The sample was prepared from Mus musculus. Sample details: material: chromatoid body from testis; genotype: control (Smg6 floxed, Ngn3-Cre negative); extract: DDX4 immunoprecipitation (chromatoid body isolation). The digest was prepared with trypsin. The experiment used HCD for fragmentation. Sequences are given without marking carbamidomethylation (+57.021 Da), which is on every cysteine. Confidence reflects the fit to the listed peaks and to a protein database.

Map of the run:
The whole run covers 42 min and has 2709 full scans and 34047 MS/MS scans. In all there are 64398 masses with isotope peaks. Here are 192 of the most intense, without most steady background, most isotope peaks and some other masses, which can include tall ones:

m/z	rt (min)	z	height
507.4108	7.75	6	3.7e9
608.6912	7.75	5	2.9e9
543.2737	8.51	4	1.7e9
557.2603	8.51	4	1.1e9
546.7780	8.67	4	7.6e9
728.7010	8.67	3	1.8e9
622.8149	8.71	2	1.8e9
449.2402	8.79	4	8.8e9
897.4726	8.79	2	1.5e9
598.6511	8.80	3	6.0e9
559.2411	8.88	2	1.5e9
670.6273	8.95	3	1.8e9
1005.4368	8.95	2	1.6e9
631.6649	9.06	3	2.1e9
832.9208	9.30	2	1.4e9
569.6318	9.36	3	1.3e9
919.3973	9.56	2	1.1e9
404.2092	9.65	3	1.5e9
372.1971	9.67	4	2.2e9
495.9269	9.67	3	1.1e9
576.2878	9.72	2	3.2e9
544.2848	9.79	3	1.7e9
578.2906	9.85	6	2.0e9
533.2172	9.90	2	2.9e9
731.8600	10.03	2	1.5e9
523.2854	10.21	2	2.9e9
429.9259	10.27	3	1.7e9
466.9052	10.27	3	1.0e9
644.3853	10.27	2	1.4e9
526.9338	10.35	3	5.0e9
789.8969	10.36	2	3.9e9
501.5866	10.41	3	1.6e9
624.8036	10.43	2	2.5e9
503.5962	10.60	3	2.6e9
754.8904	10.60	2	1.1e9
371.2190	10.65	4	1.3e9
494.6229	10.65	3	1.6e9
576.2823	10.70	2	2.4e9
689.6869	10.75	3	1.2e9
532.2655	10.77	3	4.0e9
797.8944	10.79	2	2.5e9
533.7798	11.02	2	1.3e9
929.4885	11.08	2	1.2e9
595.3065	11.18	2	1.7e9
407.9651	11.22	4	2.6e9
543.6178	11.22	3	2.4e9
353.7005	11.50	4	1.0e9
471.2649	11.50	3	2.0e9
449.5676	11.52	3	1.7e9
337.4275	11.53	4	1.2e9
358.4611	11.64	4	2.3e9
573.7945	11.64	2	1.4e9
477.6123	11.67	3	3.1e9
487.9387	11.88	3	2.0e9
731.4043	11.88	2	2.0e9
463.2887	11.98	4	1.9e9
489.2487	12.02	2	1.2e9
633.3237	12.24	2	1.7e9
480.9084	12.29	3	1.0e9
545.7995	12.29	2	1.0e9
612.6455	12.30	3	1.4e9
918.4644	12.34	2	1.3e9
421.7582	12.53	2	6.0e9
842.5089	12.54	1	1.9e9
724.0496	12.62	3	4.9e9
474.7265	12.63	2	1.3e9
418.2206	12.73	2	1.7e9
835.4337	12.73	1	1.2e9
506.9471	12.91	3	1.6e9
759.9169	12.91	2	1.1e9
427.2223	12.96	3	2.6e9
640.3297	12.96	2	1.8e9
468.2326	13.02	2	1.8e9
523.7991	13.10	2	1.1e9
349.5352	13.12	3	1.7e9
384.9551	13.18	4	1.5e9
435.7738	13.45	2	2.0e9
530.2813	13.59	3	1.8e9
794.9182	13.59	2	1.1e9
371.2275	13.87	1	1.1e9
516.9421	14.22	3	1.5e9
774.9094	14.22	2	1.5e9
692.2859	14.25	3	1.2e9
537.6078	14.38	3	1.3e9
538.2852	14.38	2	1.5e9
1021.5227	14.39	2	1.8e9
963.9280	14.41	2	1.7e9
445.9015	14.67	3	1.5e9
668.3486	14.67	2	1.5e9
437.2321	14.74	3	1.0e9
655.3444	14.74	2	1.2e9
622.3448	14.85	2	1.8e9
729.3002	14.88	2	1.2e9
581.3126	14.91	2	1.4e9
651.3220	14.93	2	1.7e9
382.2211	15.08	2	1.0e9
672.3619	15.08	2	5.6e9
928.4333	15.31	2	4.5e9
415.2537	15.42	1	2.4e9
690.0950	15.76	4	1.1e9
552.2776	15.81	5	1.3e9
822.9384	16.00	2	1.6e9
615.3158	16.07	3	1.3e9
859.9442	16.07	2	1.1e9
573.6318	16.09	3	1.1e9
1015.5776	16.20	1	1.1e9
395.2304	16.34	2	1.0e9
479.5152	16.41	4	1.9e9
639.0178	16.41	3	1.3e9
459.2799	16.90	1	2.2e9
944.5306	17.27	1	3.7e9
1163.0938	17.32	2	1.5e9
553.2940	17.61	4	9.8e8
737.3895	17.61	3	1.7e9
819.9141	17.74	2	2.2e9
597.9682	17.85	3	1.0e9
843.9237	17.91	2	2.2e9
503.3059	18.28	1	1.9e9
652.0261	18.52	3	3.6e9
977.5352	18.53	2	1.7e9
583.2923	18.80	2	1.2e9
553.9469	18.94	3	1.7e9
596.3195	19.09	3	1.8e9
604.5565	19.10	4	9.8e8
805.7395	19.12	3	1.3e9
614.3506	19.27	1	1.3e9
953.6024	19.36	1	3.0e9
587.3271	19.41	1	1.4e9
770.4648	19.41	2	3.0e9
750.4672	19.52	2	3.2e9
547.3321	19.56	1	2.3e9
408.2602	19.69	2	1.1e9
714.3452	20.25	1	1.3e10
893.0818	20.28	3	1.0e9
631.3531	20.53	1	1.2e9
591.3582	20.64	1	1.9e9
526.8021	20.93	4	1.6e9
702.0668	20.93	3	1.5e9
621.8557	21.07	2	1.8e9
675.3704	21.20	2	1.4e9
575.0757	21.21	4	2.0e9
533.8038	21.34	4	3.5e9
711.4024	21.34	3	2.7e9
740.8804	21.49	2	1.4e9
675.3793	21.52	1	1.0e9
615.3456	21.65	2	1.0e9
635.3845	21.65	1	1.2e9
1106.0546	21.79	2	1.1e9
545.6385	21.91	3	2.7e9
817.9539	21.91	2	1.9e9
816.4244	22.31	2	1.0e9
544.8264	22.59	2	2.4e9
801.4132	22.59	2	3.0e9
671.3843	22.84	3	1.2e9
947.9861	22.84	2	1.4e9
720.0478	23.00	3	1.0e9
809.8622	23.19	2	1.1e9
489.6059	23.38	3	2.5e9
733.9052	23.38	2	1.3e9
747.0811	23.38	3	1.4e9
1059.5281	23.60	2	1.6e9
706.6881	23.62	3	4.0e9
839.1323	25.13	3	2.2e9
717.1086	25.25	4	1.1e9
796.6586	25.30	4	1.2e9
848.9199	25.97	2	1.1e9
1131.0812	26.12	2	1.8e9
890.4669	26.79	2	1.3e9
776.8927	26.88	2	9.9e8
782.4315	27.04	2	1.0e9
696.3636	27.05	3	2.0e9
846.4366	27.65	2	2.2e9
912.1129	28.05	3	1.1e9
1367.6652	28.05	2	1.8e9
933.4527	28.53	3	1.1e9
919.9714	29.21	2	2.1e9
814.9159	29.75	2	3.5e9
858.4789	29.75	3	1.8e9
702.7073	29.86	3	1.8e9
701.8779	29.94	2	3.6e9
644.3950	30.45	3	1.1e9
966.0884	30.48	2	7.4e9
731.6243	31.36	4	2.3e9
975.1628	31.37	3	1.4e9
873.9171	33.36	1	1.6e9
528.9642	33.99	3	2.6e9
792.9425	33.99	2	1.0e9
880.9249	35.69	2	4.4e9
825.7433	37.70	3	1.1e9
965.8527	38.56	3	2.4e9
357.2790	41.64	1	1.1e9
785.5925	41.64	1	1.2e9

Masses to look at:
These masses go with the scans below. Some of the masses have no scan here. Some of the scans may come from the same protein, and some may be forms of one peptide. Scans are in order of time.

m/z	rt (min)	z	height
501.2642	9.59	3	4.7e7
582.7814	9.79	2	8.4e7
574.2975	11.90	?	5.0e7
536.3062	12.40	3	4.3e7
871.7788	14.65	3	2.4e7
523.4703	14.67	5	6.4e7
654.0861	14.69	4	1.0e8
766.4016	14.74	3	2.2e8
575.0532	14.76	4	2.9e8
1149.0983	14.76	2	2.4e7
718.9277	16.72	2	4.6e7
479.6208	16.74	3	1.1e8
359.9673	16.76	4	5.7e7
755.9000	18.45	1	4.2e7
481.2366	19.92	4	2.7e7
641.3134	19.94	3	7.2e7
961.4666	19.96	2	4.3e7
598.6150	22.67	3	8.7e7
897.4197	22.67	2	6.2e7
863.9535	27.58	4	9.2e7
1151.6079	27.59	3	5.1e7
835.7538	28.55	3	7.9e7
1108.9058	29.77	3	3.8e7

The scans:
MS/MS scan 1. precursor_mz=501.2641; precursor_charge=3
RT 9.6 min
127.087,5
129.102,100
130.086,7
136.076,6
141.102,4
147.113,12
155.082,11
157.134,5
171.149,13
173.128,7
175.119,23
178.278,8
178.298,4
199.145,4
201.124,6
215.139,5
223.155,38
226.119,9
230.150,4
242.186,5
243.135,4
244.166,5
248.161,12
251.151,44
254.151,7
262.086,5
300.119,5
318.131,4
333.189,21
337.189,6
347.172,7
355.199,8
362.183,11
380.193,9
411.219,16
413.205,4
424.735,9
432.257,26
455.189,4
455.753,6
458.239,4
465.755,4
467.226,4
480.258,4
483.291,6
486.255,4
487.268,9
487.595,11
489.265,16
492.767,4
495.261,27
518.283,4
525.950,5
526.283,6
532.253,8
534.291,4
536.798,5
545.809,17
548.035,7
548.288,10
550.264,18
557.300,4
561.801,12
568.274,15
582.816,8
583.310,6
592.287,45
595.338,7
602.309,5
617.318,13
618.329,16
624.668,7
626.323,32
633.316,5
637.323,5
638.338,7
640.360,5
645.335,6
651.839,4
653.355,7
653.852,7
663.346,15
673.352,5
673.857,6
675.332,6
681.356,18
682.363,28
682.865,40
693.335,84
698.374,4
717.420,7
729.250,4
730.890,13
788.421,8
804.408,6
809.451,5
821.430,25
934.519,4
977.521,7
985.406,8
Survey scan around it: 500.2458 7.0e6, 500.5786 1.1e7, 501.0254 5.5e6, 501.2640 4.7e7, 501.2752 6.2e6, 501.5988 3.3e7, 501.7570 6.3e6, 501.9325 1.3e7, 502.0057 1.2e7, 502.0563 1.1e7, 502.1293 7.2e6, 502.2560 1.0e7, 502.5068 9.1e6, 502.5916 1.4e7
Top hit: HLESTLKTCVGTR (0.99)
Protein: Serine/threonine-protein kinase 31 (Stk31, Q99MW1)
Annotated peaks: {"y1": 175.119, "y3": 333.189, "y4": 432.257, "y5": 592.287, "y6": 693.335, "y6++": 347.172, "y7": 821.430, "y7++": 411.219, "y8": 934.519, "y9++": 518.283, "y10++": 561.801, "y11++": 626.323, "y12++": 682.865, "b2": 251.151, "b3": 380.193, "b4": 467.226, "b5": 568.274, "b6": 681.356, "b7": 809.451, "b8++": 455.753, "y6-H2O": 675.332, "y7-NH3": 804.408, "y11-H2O++": 617.318, "y12-H2O++": 673.857, "b3-H2O": 362.183, "b5-H2O": 550.264, "b6-H2O": 663.346, "a2": 223.155, "prec-H2O+++": 495.261, "int(TL)": 215.139, "int(KT)": 230.150, "int(LK)": 242.186, "int(LE)": 243.135, "int(TC)": 262.086, "int(EST-H2O)": 300.119, "int(EST)": 318.131}

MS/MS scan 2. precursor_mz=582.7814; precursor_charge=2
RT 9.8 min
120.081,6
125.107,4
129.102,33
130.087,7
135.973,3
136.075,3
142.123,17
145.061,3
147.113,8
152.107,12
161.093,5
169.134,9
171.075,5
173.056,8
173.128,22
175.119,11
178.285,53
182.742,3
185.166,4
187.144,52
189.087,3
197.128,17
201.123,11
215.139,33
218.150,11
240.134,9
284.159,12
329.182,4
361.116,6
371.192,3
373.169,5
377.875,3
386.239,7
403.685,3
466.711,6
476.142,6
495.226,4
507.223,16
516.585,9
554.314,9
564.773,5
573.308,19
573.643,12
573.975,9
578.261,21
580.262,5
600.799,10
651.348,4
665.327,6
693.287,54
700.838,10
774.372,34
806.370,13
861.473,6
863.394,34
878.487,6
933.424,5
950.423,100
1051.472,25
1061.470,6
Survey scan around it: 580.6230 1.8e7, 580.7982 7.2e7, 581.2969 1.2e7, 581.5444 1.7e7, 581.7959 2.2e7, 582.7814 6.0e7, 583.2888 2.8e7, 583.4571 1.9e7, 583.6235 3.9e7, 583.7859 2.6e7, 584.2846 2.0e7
Top hit: LTSGIDACEAK (0.99)
Protein: Serine/threonine-protein kinase 31 (Stk31, Q99MW1)
Annotated peaks: {"y1": 147.113, "y2": 218.150, "y4": 507.223, "y5": 578.261, "y6": 693.287, "y7": 806.370, "y7++": 403.685, "y8": 863.394, "y9": 950.423, "y10": 1051.472, "b2": 215.139, "y1-H2O": 129.102, "y1-NH3": 130.087, "y2-NH3": 201.123, "y3-H2O": 329.182, "y9-H2O++": 466.711, "b2-H2O": 197.128, "b3-H2O": 284.159, "a2": 187.144, "int(SG)": 145.061, "int(TS-CO)": 161.093, "int(TS-H2O)": 171.075, "int(TS)": 189.087, "int(ACE)": 361.116, "int(SGID)": 373.169, "int(DACE)": 476.142}

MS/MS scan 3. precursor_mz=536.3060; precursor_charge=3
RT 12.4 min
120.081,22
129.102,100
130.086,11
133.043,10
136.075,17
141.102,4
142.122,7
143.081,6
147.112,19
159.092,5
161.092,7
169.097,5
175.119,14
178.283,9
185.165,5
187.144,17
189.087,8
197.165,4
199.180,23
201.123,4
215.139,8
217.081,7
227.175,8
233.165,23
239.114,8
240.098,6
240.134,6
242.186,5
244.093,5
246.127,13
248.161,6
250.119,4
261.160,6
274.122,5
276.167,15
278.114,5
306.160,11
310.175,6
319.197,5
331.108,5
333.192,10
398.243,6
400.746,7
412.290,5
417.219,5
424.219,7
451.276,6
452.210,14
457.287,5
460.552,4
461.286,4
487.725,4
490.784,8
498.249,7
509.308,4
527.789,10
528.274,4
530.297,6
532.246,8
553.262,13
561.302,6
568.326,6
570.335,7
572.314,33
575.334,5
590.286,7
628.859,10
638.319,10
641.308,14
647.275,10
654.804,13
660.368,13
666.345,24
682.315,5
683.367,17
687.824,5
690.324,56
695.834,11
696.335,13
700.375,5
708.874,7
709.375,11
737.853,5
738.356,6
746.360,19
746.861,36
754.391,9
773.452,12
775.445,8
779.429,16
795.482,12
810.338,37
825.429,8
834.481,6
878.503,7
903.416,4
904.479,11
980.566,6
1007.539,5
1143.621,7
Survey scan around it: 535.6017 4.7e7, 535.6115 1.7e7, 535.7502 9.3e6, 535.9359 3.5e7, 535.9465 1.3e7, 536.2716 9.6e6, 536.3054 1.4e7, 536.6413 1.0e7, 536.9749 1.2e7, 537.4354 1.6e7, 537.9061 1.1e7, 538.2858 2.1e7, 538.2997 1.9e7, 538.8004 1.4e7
Top hit: LKTEKEVLLENYK (0.90)
Protein: Serine/threonine-protein kinase 31 (Stk31, Q99MW1)
Annotated peaks: {"y1": 147.112, "y2": 310.175, "y3": 424.219, "y4": 553.262, "y5": 666.345, "y6": 779.429, "y7": 878.503, "y8": 1007.539, "y9++": 568.326, "y11++": 683.367, "b2": 242.186, "y1-H2O": 129.102, "y1-NH3": 130.086, "prec-H2O+++": 530.297, "Y immonium": 136.075}

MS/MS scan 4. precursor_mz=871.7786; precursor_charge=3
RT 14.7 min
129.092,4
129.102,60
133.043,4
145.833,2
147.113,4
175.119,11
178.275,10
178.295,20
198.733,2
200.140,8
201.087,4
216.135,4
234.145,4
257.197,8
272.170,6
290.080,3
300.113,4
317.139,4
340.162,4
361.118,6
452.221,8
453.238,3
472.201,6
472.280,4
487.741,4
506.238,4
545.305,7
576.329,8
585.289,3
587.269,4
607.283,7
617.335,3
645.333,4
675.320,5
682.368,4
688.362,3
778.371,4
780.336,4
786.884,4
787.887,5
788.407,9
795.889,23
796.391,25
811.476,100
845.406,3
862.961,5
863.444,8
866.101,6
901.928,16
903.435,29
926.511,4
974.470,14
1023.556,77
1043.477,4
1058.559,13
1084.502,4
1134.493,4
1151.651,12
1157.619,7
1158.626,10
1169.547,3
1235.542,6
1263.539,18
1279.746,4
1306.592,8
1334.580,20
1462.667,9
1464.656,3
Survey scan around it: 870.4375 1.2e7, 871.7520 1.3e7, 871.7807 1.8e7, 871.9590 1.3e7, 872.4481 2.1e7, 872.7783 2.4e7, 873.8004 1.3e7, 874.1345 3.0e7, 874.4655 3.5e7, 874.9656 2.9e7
Top hit: CRLTSGIDACEAKKPDPNQLALR (0.99)
Protein: Serine/threonine-protein kinase 31 (Stk31, Q99MW1)
Annotated peaks: {"y1": 175.119, "y7": 811.476, "y8": 926.511, "y9": 1023.556, "y10": 1151.651, "y10++": 576.329, "y11": 1279.746, "b2": 317.139, "b6": 675.320, "b7": 788.407, "b8": 903.435, "b8++": 452.221, "b9": 974.470, "b9++": 487.741, "b10": 1134.493, "b11": 1263.539, "b12": 1334.580, "b13": 1462.667, "b14++": 795.889, "b16++": 901.928, "b2-NH3": 300.113, "b14-H2O++": 786.884, "a1": 133.043, "a11": 1235.542, "a12": 1306.592, "prec-NH3+++": 866.101, "int(AK)": 200.140, "int(EA)": 201.087, "int(KK)": 257.197, "int(CE)": 290.080, "int(PNQ)": 340.162, "int(ACE)": 361.118, "b14++ isotope": 796.391}

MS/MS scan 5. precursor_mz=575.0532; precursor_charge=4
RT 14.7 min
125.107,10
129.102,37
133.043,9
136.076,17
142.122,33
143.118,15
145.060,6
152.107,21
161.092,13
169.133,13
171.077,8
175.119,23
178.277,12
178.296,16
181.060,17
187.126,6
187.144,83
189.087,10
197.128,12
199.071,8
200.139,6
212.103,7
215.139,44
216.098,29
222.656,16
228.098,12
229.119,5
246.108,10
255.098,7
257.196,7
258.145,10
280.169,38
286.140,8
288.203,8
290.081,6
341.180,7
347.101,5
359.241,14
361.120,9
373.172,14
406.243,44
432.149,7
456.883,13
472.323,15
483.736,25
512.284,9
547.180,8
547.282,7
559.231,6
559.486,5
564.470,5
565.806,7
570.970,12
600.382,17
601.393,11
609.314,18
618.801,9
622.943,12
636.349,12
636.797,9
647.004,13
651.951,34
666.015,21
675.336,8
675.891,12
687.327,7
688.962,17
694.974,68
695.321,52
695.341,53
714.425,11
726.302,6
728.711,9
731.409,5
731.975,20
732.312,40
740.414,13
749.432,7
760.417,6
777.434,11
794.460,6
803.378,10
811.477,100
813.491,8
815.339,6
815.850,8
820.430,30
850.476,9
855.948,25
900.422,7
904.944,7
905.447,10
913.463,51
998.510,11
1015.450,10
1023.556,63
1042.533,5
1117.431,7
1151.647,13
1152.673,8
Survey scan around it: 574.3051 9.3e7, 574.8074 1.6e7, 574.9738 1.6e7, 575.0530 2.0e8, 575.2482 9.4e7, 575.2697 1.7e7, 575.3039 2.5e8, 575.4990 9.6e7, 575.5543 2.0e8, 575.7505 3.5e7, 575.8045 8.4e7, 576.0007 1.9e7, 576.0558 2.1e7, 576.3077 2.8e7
Compared with scan 4, this peptide measures about 316.13 Da lighter. Recurring here: scan 4's y1, y7, y9 and y10.
Top hit: LTSGIDACEAKKPDPNQLALR (0.99)
Protein: Serine/threonine-protein kinase 31 (Stk31, Q99MW1)
Annotated peaks: {"y1": 175.119, "y2": 288.203, "y3": 359.241, "y4": 472.323, "y5": 600.382, "y6": 714.425, "y7": 811.477, "y7++": 406.243, "y9": 1023.556, "y9++": 512.284, "y10": 1151.647, "y12++": 675.891, "y13++": 740.414, "y14++": 820.430, "y14+++": 547.282, "y15++": 855.948, "y15+++": 570.970, "y16++": 913.463, "y16+++": 609.314, "y18++": 998.510, "y18+++": 666.015, "y20+++": 728.711, "b2": 215.139, "y7-NH3": 794.460, "y13-H2O++": 731.409, "b2-H2O": 197.128, "b4-H2O": 341.180, "a2": 187.144, "int(SG)": 145.060, "int(TS-CO)": 161.092, "int(TS-H2O)": 171.077, "int(TS)": 189.087, "int(AK)": 200.139, "int(PN)": 212.103, "int(TSG-H2O)": 228.098, "int(ID)": 229.119, "int(TSG)": 246.108, "int(KK)": 257.196, "int(SGI)": 258.145, "int(GID)": 286.140, "int(CE)": 290.081, "int(DAC)": 347.101, "int(ACE)": 361.120, "int(SGID)": 373.172, "C(cam) immonium": 133.043}

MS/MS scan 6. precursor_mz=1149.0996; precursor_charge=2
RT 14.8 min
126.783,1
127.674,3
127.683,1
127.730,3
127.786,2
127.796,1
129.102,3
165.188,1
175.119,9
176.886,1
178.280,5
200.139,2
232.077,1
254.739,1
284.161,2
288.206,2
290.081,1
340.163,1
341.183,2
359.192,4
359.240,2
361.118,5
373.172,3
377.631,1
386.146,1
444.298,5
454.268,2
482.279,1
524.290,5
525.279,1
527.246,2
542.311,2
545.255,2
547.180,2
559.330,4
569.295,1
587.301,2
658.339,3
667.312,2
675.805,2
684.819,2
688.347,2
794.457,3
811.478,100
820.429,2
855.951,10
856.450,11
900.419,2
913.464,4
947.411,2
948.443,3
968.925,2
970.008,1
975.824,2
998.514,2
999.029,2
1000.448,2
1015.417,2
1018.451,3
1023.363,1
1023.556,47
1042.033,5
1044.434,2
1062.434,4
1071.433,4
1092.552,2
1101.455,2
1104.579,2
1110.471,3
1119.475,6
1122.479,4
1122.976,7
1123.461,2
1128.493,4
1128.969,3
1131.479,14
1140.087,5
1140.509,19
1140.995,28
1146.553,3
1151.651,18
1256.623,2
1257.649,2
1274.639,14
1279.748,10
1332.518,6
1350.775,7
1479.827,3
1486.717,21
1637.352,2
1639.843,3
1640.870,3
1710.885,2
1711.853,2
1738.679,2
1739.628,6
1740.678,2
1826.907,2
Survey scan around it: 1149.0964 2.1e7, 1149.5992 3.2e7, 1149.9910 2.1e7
Same neutral mass as scan 5, at another charge and at about the same time. Recurring here: scan 5's y3, y7, y9, y10, y14++, y15++, y16++ and y18++.
Top hit: LTSGIDACEAKKPDPNQLALR (0.99)
Protein: Serine/threonine-protein kinase 31 (Stk31, Q99MW1)
Annotated peaks: {"y1": 175.119, "y2": 288.206, "y3": 359.240, "y7": 811.478, "y9": 1023.556, "y10": 1151.651, "y11": 1279.748, "y12": 1350.775, "y13": 1479.827, "y14": 1639.843, "y14++": 820.429, "y15": 1710.885, "y15++": 855.951, "y16++": 913.464, "y17++": 970.008, "y18++": 998.514, "y19++": 1042.033, "y20++": 1092.552, "b4": 359.192, "b6": 587.301, "b7": 658.339, "b9": 947.411, "b10": 1018.451, "b11": 1146.553, "b12": 1274.639, "b14": 1486.717, "y7-NH3": 794.457, "b3-H2O": 284.161, "b4-H2O": 341.183, "b5-H2O": 454.268, "b6-H2O": 569.295, "b10-H2O": 1000.448, "b12-H2O": 1256.623, "prec-H2O++": 1140.087, "int(AK)": 200.139, "int(CE)": 290.081, "int(PNQ)": 340.163, "int(ACE)": 361.118, "int(SGID)": 373.172, "y15++ isotope": 856.450}

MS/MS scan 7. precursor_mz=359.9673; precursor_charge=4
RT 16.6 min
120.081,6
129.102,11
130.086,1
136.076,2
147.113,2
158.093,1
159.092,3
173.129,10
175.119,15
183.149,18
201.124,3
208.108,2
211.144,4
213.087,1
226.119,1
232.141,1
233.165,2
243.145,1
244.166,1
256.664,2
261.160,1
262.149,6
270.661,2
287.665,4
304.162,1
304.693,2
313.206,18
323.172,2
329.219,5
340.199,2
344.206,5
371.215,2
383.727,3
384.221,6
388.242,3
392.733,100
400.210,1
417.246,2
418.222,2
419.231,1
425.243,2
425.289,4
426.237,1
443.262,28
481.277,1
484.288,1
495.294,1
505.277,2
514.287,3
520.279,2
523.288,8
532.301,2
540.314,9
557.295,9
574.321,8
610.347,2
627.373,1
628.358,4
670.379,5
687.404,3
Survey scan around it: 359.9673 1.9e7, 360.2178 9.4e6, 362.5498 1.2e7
Top hit: SLKNPIPLWGRR (0.99)
Protein: Serine/threonine-protein kinase 31 (Stk31, Q99MW1)
Annotated peaks: {"y1": 175.119, "y3": 388.242, "y3+++": 130.086, "y4": 574.321, "y4++": 287.665, "y5": 687.404, "y5++": 344.206, "y6++": 392.733, "b2": 201.124, "b3": 329.219, "b4": 443.262, "b5": 540.314, "b5++": 270.661, "y1-NH3": 158.093, "y3-NH3": 371.215, "y4-NH3": 557.295, "y5-NH3": 670.379, "y6-NH3++": 384.221, "b4-NH3": 426.237, "b5-NH3": 523.288, "b5-NH3++": 262.149, "a2": 173.129, "int(PI-CO)": 183.149, "int(PI)": 211.144, "int(KN)": 243.145, "int(KNP)": 340.199, "int(WGR)": 400.210, "int(PLWGR)": 610.347, "W immonium": 159.092}

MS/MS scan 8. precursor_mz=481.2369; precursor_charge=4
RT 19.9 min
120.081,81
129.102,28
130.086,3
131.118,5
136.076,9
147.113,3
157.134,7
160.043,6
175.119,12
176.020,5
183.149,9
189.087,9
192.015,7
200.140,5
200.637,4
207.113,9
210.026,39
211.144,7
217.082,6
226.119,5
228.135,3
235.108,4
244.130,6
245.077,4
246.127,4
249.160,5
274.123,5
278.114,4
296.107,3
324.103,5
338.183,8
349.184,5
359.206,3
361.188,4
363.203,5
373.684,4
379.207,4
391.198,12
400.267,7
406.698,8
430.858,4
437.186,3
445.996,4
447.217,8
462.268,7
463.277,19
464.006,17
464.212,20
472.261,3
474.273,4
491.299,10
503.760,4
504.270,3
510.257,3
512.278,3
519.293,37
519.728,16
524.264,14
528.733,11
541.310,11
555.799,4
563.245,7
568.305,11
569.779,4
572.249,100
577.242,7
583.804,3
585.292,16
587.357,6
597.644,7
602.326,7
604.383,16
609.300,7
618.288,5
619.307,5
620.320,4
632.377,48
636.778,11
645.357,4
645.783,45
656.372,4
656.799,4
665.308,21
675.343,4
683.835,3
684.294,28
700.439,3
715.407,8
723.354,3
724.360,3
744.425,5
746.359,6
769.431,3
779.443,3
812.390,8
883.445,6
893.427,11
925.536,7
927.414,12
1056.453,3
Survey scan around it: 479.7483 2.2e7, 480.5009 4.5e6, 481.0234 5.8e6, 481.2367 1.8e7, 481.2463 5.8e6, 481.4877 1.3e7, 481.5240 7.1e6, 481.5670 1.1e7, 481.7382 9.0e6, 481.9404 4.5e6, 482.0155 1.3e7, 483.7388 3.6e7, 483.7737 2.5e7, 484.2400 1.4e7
Top hit: KIYGGLFSEDKCWYR (0.99)
Protein: Serine/threonine-protein kinase 31 (Stk31, Q99MW1)
Annotated peaks: {"y1": 175.119, "y2": 338.183, "y3": 524.264, "y4": 684.294, "y5": 812.390, "y5++": 406.698, "y6": 927.414, "y6++": 464.212, "y7": 1056.453, "y7++": 528.733, "y8++": 572.249, "y9++": 645.783, "y9+++": 430.858, "b4": 462.268, "b5": 519.293, "b6": 632.377, "b7": 779.443, "y7-H2O++": 519.728, "y8-H2O++": 563.245, "y9-H2O++": 636.778, "a5": 491.299, "a6": 604.383, "int(SE-CO)": 189.087, "int(FS-CO)": 207.113, "int(SE)": 217.082, "int(GGL)": 228.135, "int(FS)": 235.108, "int(DK)": 244.130, "int(ED)": 245.077, "int(YGG)": 278.114, "int(IYGG)": 391.198, "F immonium": 120.081, "Y immonium": 136.076}
Likely co-fragmented peptide: KFTPILVQQLEK, 3+, precursor 481.96. Ions: y1 147.113, b4 474.273, b5 587.357, y5 645.357, b6 700.439, y6 744.425

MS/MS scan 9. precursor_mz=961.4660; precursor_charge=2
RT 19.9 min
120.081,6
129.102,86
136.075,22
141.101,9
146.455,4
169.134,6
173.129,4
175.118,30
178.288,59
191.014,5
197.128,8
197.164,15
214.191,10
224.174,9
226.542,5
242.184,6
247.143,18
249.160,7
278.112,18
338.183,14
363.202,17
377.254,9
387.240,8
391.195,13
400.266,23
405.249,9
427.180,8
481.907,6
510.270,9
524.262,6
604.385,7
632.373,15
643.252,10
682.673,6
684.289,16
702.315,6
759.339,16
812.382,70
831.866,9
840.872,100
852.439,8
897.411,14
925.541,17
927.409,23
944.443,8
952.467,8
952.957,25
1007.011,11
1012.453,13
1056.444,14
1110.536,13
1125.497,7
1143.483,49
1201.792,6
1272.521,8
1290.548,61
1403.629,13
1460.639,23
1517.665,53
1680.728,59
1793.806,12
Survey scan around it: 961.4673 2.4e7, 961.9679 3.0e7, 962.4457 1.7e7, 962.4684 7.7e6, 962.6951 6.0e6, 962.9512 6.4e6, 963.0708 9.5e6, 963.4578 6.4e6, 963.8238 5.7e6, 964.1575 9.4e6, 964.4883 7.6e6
Same neutral mass as scan 8, at another charge and at about the same time. Recurring here: scan 8's b6, y1, y2, y3, y4, y5, y6 and y7.
Top hit: KIYGGLFSEDKCWYR (0.99)
Protein: Serine/threonine-protein kinase 31 (Stk31, Q99MW1)
Annotated peaks: {"y1": 175.118, "y2": 338.183, "y3": 524.262, "y4": 684.289, "y5": 812.382, "y6": 927.409, "y7": 1056.444, "y8": 1143.483, "y9": 1290.548, "y10": 1403.629, "y10++": 702.315, "y11": 1460.639, "y12": 1517.665, "y12++": 759.339, "y13": 1680.728, "y13++": 840.872, "y14": 1793.806, "y14++": 897.411, "b2": 242.184, "b3": 405.249, "b6": 632.373, "b10": 1110.536, "y9-H2O": 1272.521, "y13-H2O++": 831.866, "b2-H2O": 224.174, "b3-H2O": 387.240, "a2": 214.191, "a3": 377.254, "prec-H2O++": 952.467, "prec-NH3++": 952.957, "int(YGG)": 278.112, "int(IYGG)": 391.195, "F immonium": 120.081, "Y immonium": 136.075}

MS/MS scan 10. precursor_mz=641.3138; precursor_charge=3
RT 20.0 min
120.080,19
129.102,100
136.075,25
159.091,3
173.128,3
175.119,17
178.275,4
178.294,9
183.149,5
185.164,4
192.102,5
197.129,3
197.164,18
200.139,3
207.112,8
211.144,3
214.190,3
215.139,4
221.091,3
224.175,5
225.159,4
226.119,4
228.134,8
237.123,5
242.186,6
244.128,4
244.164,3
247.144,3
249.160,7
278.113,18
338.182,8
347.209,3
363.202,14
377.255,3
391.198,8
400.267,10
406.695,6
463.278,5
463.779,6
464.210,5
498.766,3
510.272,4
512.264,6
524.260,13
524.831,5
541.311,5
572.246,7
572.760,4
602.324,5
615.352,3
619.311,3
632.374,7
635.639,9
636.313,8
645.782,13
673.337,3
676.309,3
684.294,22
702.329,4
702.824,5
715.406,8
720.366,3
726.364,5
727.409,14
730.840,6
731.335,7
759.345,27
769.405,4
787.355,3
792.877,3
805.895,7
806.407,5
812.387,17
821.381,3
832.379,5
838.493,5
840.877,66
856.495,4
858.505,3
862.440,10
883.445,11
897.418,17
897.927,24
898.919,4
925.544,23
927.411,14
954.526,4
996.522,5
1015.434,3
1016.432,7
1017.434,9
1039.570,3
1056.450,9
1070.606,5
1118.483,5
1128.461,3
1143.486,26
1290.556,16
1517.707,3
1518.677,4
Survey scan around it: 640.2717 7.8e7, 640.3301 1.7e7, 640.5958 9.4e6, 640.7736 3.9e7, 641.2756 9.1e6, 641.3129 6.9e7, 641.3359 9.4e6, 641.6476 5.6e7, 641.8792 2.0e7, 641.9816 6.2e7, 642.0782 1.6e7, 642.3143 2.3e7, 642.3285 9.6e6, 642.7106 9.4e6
Same neutral mass as scan 8, in a different charge state and at about the same time. Recurring here: scan 8's y4, y5, y5++, y6, y6++, y7, y8++ and y9++.
Top hit: KIYGGLFSEDKCWYR (0.99)
Protein: Serine/threonine-protein kinase 31 (Stk31, Q99MW1)
Annotated peaks: {"y1": 175.119, "y2": 338.182, "y3": 524.260, "y4": 684.294, "y5": 812.387, "y5++": 406.695, "y6": 927.411, "y6++": 464.210, "y7": 1056.450, "y8": 1143.486, "y8++": 572.246, "y9": 1290.556, "y9++": 645.782, "y10++": 702.329, "y11++": 730.840, "y12++": 759.345, "y13++": 840.877, "y14++": 897.418, "b2": 242.186, "b6": 632.374, "b13++": 792.877, "b2-H2O": 224.175, "b2-NH3": 225.159, "b6-NH3": 615.352, "a2": 214.190, "a3": 377.255, "prec-NH3+++": 635.639, "int(YG)": 221.091, "int(GGL)": 228.134, "int(DK)": 244.128, "int(YGG)": 278.113, "int(IYGG)": 391.198, "F immonium": 120.080, "Y immonium": 136.075, "W immonium": 159.091, "y11++ isotope": 731.335, "y14++ isotope": 897.927}

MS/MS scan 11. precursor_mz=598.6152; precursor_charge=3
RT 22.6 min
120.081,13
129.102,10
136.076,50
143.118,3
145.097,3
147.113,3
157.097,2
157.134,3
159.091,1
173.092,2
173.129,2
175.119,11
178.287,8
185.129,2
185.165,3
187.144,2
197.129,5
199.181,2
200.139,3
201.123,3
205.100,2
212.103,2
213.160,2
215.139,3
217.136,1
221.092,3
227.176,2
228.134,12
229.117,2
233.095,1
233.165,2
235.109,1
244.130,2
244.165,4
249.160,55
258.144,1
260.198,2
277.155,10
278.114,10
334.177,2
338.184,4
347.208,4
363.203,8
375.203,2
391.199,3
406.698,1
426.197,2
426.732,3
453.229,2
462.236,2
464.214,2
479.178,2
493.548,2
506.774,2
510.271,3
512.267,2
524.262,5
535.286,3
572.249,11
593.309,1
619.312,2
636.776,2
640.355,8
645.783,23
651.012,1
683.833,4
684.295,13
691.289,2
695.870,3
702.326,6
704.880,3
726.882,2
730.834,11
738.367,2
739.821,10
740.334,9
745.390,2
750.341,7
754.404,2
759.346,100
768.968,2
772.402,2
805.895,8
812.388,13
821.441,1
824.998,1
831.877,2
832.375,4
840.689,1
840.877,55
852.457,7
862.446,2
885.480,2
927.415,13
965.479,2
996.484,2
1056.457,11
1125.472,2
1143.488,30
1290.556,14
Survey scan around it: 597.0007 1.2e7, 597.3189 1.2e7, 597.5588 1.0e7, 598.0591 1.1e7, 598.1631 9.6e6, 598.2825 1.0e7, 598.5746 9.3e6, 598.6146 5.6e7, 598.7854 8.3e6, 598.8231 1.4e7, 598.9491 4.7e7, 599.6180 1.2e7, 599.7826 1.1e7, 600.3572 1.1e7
Compared with scan 9, this peptide measures about 128.09 Da lighter. Shared peaks include scan 9's y5, y6, y7, y8, y9, y10++, y12++ and y13++. Shifted by that mass: that scan's b3 to 277.155 (b2 here).
Top hit: IYGGLFSEDKCWYR (0.99)
Protein: Serine/threonine-protein kinase 31 (Stk31, Q99MW1)
Annotated peaks: {"y1": 175.119, "y2": 338.184, "y3": 524.262, "y4": 684.295, "y5": 812.388, "y5++": 406.698, "y6": 927.415, "y6++": 464.214, "y7": 1056.457, "y8": 1143.488, "y8++": 572.249, "y9": 1290.556, "y9++": 645.783, "y10++": 702.326, "y11++": 730.834, "y12++": 759.346, "y13++": 840.877, "b2": 277.155, "b3": 334.177, "b4": 391.199, "y8-H2O": 1125.472, "y9-H2O++": 636.776, "y12-H2O++": 750.341, "y13-H2O++": 831.877, "a2": 249.160, "a4": 363.203, "int(YG)": 221.092, "int(GGL)": 228.134, "int(FS)": 235.109, "int(DK)": 244.130, "int(YGG)": 278.114, "int(GGLF)": 375.203, "int(FSED)": 479.178, "F immonium": 120.081, "Y immonium": 136.076, "W immonium": 159.091, "y13-H2O++ isotope": 832.375}

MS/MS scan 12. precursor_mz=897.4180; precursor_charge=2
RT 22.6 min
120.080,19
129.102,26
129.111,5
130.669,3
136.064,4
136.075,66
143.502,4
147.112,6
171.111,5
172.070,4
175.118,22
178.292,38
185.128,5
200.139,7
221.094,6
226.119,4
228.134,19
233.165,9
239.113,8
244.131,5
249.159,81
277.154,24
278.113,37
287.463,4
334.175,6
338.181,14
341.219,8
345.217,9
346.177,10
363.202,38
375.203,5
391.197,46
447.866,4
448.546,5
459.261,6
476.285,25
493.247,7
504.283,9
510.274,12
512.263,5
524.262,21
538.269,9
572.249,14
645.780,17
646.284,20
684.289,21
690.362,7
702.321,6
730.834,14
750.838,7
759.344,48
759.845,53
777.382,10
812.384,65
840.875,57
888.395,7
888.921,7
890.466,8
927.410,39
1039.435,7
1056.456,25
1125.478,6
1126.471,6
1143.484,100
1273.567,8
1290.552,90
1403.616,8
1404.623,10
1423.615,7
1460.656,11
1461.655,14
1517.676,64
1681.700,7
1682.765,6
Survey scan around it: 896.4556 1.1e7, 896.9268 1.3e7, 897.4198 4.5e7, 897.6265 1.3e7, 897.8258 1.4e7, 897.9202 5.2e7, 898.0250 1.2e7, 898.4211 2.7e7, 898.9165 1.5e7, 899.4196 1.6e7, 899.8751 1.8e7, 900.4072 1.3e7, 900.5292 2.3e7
The same neutral mass as scan 11, in a different charge state and at about the same time. Recurring here: that scan's y8, y8++, y9, y9++, y10++, y11++, y12++ and y13++.
Top hit: IYGGLFSEDKCWYR (0.99)
Protein: Serine/threonine-protein kinase 31 (Stk31, Q99MW1)
Annotated peaks: {"y1": 175.118, "y2": 338.181, "y3": 524.262, "y4": 684.289, "y5": 812.384, "y6": 927.410, "y7": 1056.456, "y8": 1143.484, "y8++": 572.249, "y9": 1290.552, "y9++": 645.780, "y10++": 702.321, "y11": 1460.656, "y11++": 730.834, "y12": 1517.676, "y12++": 759.344, "y13++": 840.875, "b2": 277.154, "b3": 334.175, "b4": 391.197, "b5": 504.283, "y7-NH3": 1039.435, "y8-H2O": 1125.478, "a2": 249.159, "a4": 363.202, "a5": 476.285, "int(GL)": 171.111, "int(YG)": 221.094, "int(GGL)": 228.134, "int(DK)": 244.131, "int(YGG)": 278.113, "int(GGLF)": 375.203, "F immonium": 120.080, "Y immonium": 136.075, "y9++ isotope": 646.284, "y12++ isotope": 759.845, "y11 isotope": 1461.655}

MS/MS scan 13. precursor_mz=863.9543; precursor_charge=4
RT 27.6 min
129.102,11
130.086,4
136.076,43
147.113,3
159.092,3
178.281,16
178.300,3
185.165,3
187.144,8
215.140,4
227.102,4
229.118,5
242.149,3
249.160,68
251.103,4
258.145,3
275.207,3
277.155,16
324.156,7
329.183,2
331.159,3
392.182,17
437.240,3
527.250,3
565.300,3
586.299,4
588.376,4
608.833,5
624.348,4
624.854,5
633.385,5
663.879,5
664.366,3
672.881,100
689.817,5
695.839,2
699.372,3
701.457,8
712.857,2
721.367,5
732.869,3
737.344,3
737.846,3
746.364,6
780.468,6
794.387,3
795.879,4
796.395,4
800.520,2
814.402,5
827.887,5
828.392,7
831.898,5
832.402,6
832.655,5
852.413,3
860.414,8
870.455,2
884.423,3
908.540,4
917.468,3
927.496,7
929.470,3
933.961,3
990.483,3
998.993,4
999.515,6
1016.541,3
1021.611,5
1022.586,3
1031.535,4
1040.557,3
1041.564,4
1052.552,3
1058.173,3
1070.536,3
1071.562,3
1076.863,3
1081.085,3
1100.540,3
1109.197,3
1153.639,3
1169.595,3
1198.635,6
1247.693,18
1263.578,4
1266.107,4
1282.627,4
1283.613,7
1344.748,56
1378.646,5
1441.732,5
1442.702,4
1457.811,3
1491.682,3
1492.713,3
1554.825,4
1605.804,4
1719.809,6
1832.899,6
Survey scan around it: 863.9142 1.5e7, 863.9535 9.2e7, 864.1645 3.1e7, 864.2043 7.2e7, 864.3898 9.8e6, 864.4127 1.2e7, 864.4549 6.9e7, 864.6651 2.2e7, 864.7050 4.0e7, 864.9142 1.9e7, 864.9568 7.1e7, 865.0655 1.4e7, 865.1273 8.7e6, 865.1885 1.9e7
Top hit: YIDYGNTEILNRSDIVEIPPELQFSSIAKK (0.90)
Protein: Serine/threonine-protein kinase 31 (Stk31, Q99MW1)
Annotated peaks: {"y1": 147.113, "y2": 275.207, "y6": 633.385, "y7": 780.468, "y9": 1021.611, "y11": 1247.693, "y11++": 624.348, "y12": 1344.748, "y12++": 672.881, "y13": 1457.811, "b2": 277.155, "b3": 392.182, "b14++": 827.887, "b15++": 884.423, "b16++": 933.961, "y1-H2O": 129.102, "y1-NH3": 130.086, "y12-H2O++": 663.879, "y12-NH3++": 664.366, "a2": 249.160, "int(PE)": 227.102, "int(ID)": 229.118, "int(LQ)": 242.149, "int(PPE)": 324.156, "int(EIPP)": 437.240, "int(PPELQ)": 565.300, "Y immonium": 136.076, "y11++ isotope": 624.854, "b14++ isotope": 828.392}

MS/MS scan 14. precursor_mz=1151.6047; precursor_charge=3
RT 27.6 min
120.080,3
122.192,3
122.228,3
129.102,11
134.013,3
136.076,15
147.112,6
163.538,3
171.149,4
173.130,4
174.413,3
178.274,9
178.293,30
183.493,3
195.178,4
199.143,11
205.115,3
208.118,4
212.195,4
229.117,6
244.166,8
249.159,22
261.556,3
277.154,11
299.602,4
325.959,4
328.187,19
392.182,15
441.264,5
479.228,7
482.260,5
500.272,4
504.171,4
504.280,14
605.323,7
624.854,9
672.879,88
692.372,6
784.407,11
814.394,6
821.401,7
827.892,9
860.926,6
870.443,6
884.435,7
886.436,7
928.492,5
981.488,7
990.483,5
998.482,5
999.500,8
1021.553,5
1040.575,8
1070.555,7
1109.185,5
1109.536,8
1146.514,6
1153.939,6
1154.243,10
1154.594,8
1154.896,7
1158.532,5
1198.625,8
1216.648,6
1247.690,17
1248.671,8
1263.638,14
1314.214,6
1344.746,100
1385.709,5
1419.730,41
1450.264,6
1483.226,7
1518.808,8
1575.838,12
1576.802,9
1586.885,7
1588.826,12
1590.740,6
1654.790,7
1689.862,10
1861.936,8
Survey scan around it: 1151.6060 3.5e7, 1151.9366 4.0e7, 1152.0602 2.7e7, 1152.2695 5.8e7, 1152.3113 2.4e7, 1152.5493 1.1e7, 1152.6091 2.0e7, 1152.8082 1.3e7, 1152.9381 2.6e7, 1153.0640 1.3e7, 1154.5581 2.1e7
Same neutral mass as scan 13, in a different charge state and at about the same time. The peaks in common include that scan's b2, b3, b14++, b15++, y1, y11, y12 and y12++.
Top hit: YIDYGNTEILNRSDIVEIPPELQFSSIAKK (0.90)
Protein: Serine/threonine-protein kinase 31 (Stk31, Q99MW1)
Annotated peaks: {"y1": 147.112, "y11": 1247.690, "y12": 1344.746, "y12++": 672.879, "y14": 1586.885, "y28++": 1588.826, "b2": 277.154, "b3": 392.182, "b14": 1654.790, "b14++": 827.892, "b15++": 884.435, "b17++": 998.482, "y1-H2O": 129.102, "a2": 249.159, "int(DIV)": 328.187, "F immonium": 120.080, "Y immonium": 136.076}

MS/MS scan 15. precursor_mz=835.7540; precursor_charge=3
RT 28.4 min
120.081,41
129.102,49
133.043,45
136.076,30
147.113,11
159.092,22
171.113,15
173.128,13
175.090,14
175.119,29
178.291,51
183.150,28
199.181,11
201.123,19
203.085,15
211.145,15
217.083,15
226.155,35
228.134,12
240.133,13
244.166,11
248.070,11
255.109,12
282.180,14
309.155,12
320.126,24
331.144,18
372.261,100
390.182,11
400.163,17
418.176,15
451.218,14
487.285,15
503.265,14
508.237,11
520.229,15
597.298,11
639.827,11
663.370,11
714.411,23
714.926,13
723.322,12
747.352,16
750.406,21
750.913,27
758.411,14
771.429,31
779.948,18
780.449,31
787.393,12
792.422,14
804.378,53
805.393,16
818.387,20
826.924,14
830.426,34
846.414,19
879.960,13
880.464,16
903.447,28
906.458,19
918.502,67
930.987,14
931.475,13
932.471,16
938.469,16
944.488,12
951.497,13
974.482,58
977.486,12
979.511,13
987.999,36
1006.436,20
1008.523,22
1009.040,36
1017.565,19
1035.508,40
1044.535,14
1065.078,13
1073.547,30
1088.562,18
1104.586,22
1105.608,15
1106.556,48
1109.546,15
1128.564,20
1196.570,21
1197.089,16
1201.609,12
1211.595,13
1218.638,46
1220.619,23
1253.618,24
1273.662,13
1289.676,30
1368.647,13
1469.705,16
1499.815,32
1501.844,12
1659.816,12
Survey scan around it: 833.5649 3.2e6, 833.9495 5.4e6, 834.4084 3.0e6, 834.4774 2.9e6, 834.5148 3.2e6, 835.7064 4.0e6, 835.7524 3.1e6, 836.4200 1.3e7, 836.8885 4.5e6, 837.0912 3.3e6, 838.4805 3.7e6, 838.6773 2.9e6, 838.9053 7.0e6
Top hit: IGCSLSEVCPLANSVFGNLDPKK (0.99)
Protein: Serine/threonine-protein kinase 31 (Stk31, Q99MW1)
Annotated peaks: {"y1": 147.113, "y3": 372.261, "y4": 487.285, "y6": 714.411, "y7": 771.429, "y8": 918.502, "y9": 1017.565, "y10": 1104.586, "y11": 1218.638, "y12": 1289.676, "y14": 1499.815, "y14++": 750.406, "y15++": 830.426, "y16++": 879.960, "y17++": 944.488, "y18++": 987.999, "y19++": 1044.535, "y22++": 1196.570, "b2": 171.113, "b3": 331.144, "b4": 418.176, "b8": 846.414, "b9": 1006.436, "y1-H2O": 129.102, "y11-NH3": 1201.609, "b4-H2O": 400.163, "int(PLA)": 282.180, "F immonium": 120.081, "C(cam) immonium": 133.043, "y14++ isotope": 750.913, "y16++ isotope": 880.464}

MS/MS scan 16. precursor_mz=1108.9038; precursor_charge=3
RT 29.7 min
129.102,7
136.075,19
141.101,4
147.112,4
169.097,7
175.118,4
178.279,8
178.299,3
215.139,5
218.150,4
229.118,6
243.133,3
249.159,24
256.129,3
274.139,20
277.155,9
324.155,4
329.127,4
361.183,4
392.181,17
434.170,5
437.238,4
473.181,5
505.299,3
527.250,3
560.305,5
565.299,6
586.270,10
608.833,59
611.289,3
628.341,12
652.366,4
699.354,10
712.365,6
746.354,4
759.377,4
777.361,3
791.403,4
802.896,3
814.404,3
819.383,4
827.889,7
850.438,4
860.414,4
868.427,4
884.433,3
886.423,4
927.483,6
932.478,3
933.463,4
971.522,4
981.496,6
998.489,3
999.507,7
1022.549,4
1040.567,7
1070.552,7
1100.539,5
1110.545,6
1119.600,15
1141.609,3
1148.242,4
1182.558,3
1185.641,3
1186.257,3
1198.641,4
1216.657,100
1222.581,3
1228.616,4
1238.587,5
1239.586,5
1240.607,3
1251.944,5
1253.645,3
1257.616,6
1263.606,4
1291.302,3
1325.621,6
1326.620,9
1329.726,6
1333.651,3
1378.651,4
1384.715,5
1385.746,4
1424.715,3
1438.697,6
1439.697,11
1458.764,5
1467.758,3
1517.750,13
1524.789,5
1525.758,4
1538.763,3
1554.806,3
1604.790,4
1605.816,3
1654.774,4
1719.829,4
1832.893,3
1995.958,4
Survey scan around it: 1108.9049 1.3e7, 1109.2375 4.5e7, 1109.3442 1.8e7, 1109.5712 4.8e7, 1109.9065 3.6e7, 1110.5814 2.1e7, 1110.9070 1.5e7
Against scan 13, this peptide measures about 128.10 Da lighter. The peaks in common include scan 13's b2, b3, b14++, b15++ and y1. Moved by the same mass, divided by the ion's charge: scan 13's y7 to 652.366 (y6 here), y11 to 1119.600 (y10 here), y11++ to 560.305 (y10++ here), y12 to 1216.657 (y11 here), y12++ to 608.833 (y11++ here).
Top hit: YIDYGNTEILNRSDIVEIPPELQFSSIAK (0.99)
Protein: Serine/threonine-protein kinase 31 (Stk31, Q99MW1)
Annotated peaks: {"y1": 147.112, "y2": 218.150, "y5": 505.299, "y6": 652.366, "y9": 1022.549, "y10": 1119.600, "y10++": 560.305, "y11": 1216.657, "y11++": 608.833, "y12": 1329.726, "y13": 1458.764, "y25++": 1385.746, "y27++": 1524.789, "b2": 277.155, "b3": 392.181, "b10": 1182.558, "b14": 1654.774, "b14++": 827.889, "b15++": 884.433, "b17": 1995.958, "b17++": 998.489, "y1-H2O": 129.102, "y11-H2O": 1198.641, "b14-NH3++": 819.383, "a2": 249.159, "int(EI-CO)": 215.139, "int(EI)": 243.133, "int(PPE)": 324.155, "int(EIPP)": 437.238, "int(PPELQ)": 565.299, "int(PPELQF)": 712.365, "Y immonium": 136.075}
Likely co-fragmented peptide: DLYANTVLSGGTTMYPGIADR, 2+, precursor 1108.04. Ions: y1 175.118, b2 229.118, y3 361.183, y6 628.341, y7 791.403, y12 1238.587, y13 1325.621, y14 1438.697

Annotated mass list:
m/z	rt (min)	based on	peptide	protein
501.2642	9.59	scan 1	HLESTLKTCVGTR	Stk31
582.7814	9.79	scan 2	LTSGIDACEAK	Stk31
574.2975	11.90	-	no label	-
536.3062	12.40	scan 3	LKTEKEVLLENYK	Stk31
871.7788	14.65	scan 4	CRLTSGIDACEAKKPDPNQLALR	Stk31
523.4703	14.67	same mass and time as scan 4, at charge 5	CRLTSGIDACEAKKPDPNQLALR	Stk31
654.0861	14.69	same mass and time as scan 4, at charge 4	CRLTSGIDACEAKKPDPNQLALR	Stk31
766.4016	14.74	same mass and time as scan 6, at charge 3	LTSGIDACEAKKPDPNQLALR	Stk31
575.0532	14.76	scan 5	LTSGIDACEAKKPDPNQLALR	Stk31
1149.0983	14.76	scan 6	LTSGIDACEAKKPDPNQLALR	Stk31
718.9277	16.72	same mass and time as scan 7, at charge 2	SLKNPIPLWGRR	Stk31
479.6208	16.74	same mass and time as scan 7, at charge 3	SLKNPIPLWGRR	Stk31
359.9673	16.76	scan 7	SLKNPIPLWGRR	Stk31
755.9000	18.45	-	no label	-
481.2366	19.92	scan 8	KIYGGLFSEDKCWYR	Stk31
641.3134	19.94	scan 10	KIYGGLFSEDKCWYR	Stk31
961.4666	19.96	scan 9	KIYGGLFSEDKCWYR	Stk31
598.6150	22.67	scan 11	IYGGLFSEDKCWYR	Stk31
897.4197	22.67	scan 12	IYGGLFSEDKCWYR	Stk31
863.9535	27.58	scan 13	YIDYGNTEILNRSDIVEIPPELQFSSIAKK	Stk31
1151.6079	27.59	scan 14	YIDYGNTEILNRSDIVEIPPELQFSSIAKK	Stk31
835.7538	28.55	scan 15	IGCSLSEVCPLANSVFGNLDPKK	Stk31
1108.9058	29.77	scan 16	YIDYGNTEILNRSDIVEIPPELQFSSIAK	Stk31

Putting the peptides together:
- Scans 1, 2, 3, 4, 5, 6, 7, 8, 9, 10, 11, 12, 13, 14, 15 and 16: 11 peptides of Serine/threonine-protein kinase 31 (Stk31, Q99MW1). These scans cover residues 61-97, 113-142, 212-246, 313-325 and 351-363 of its 1018 residues.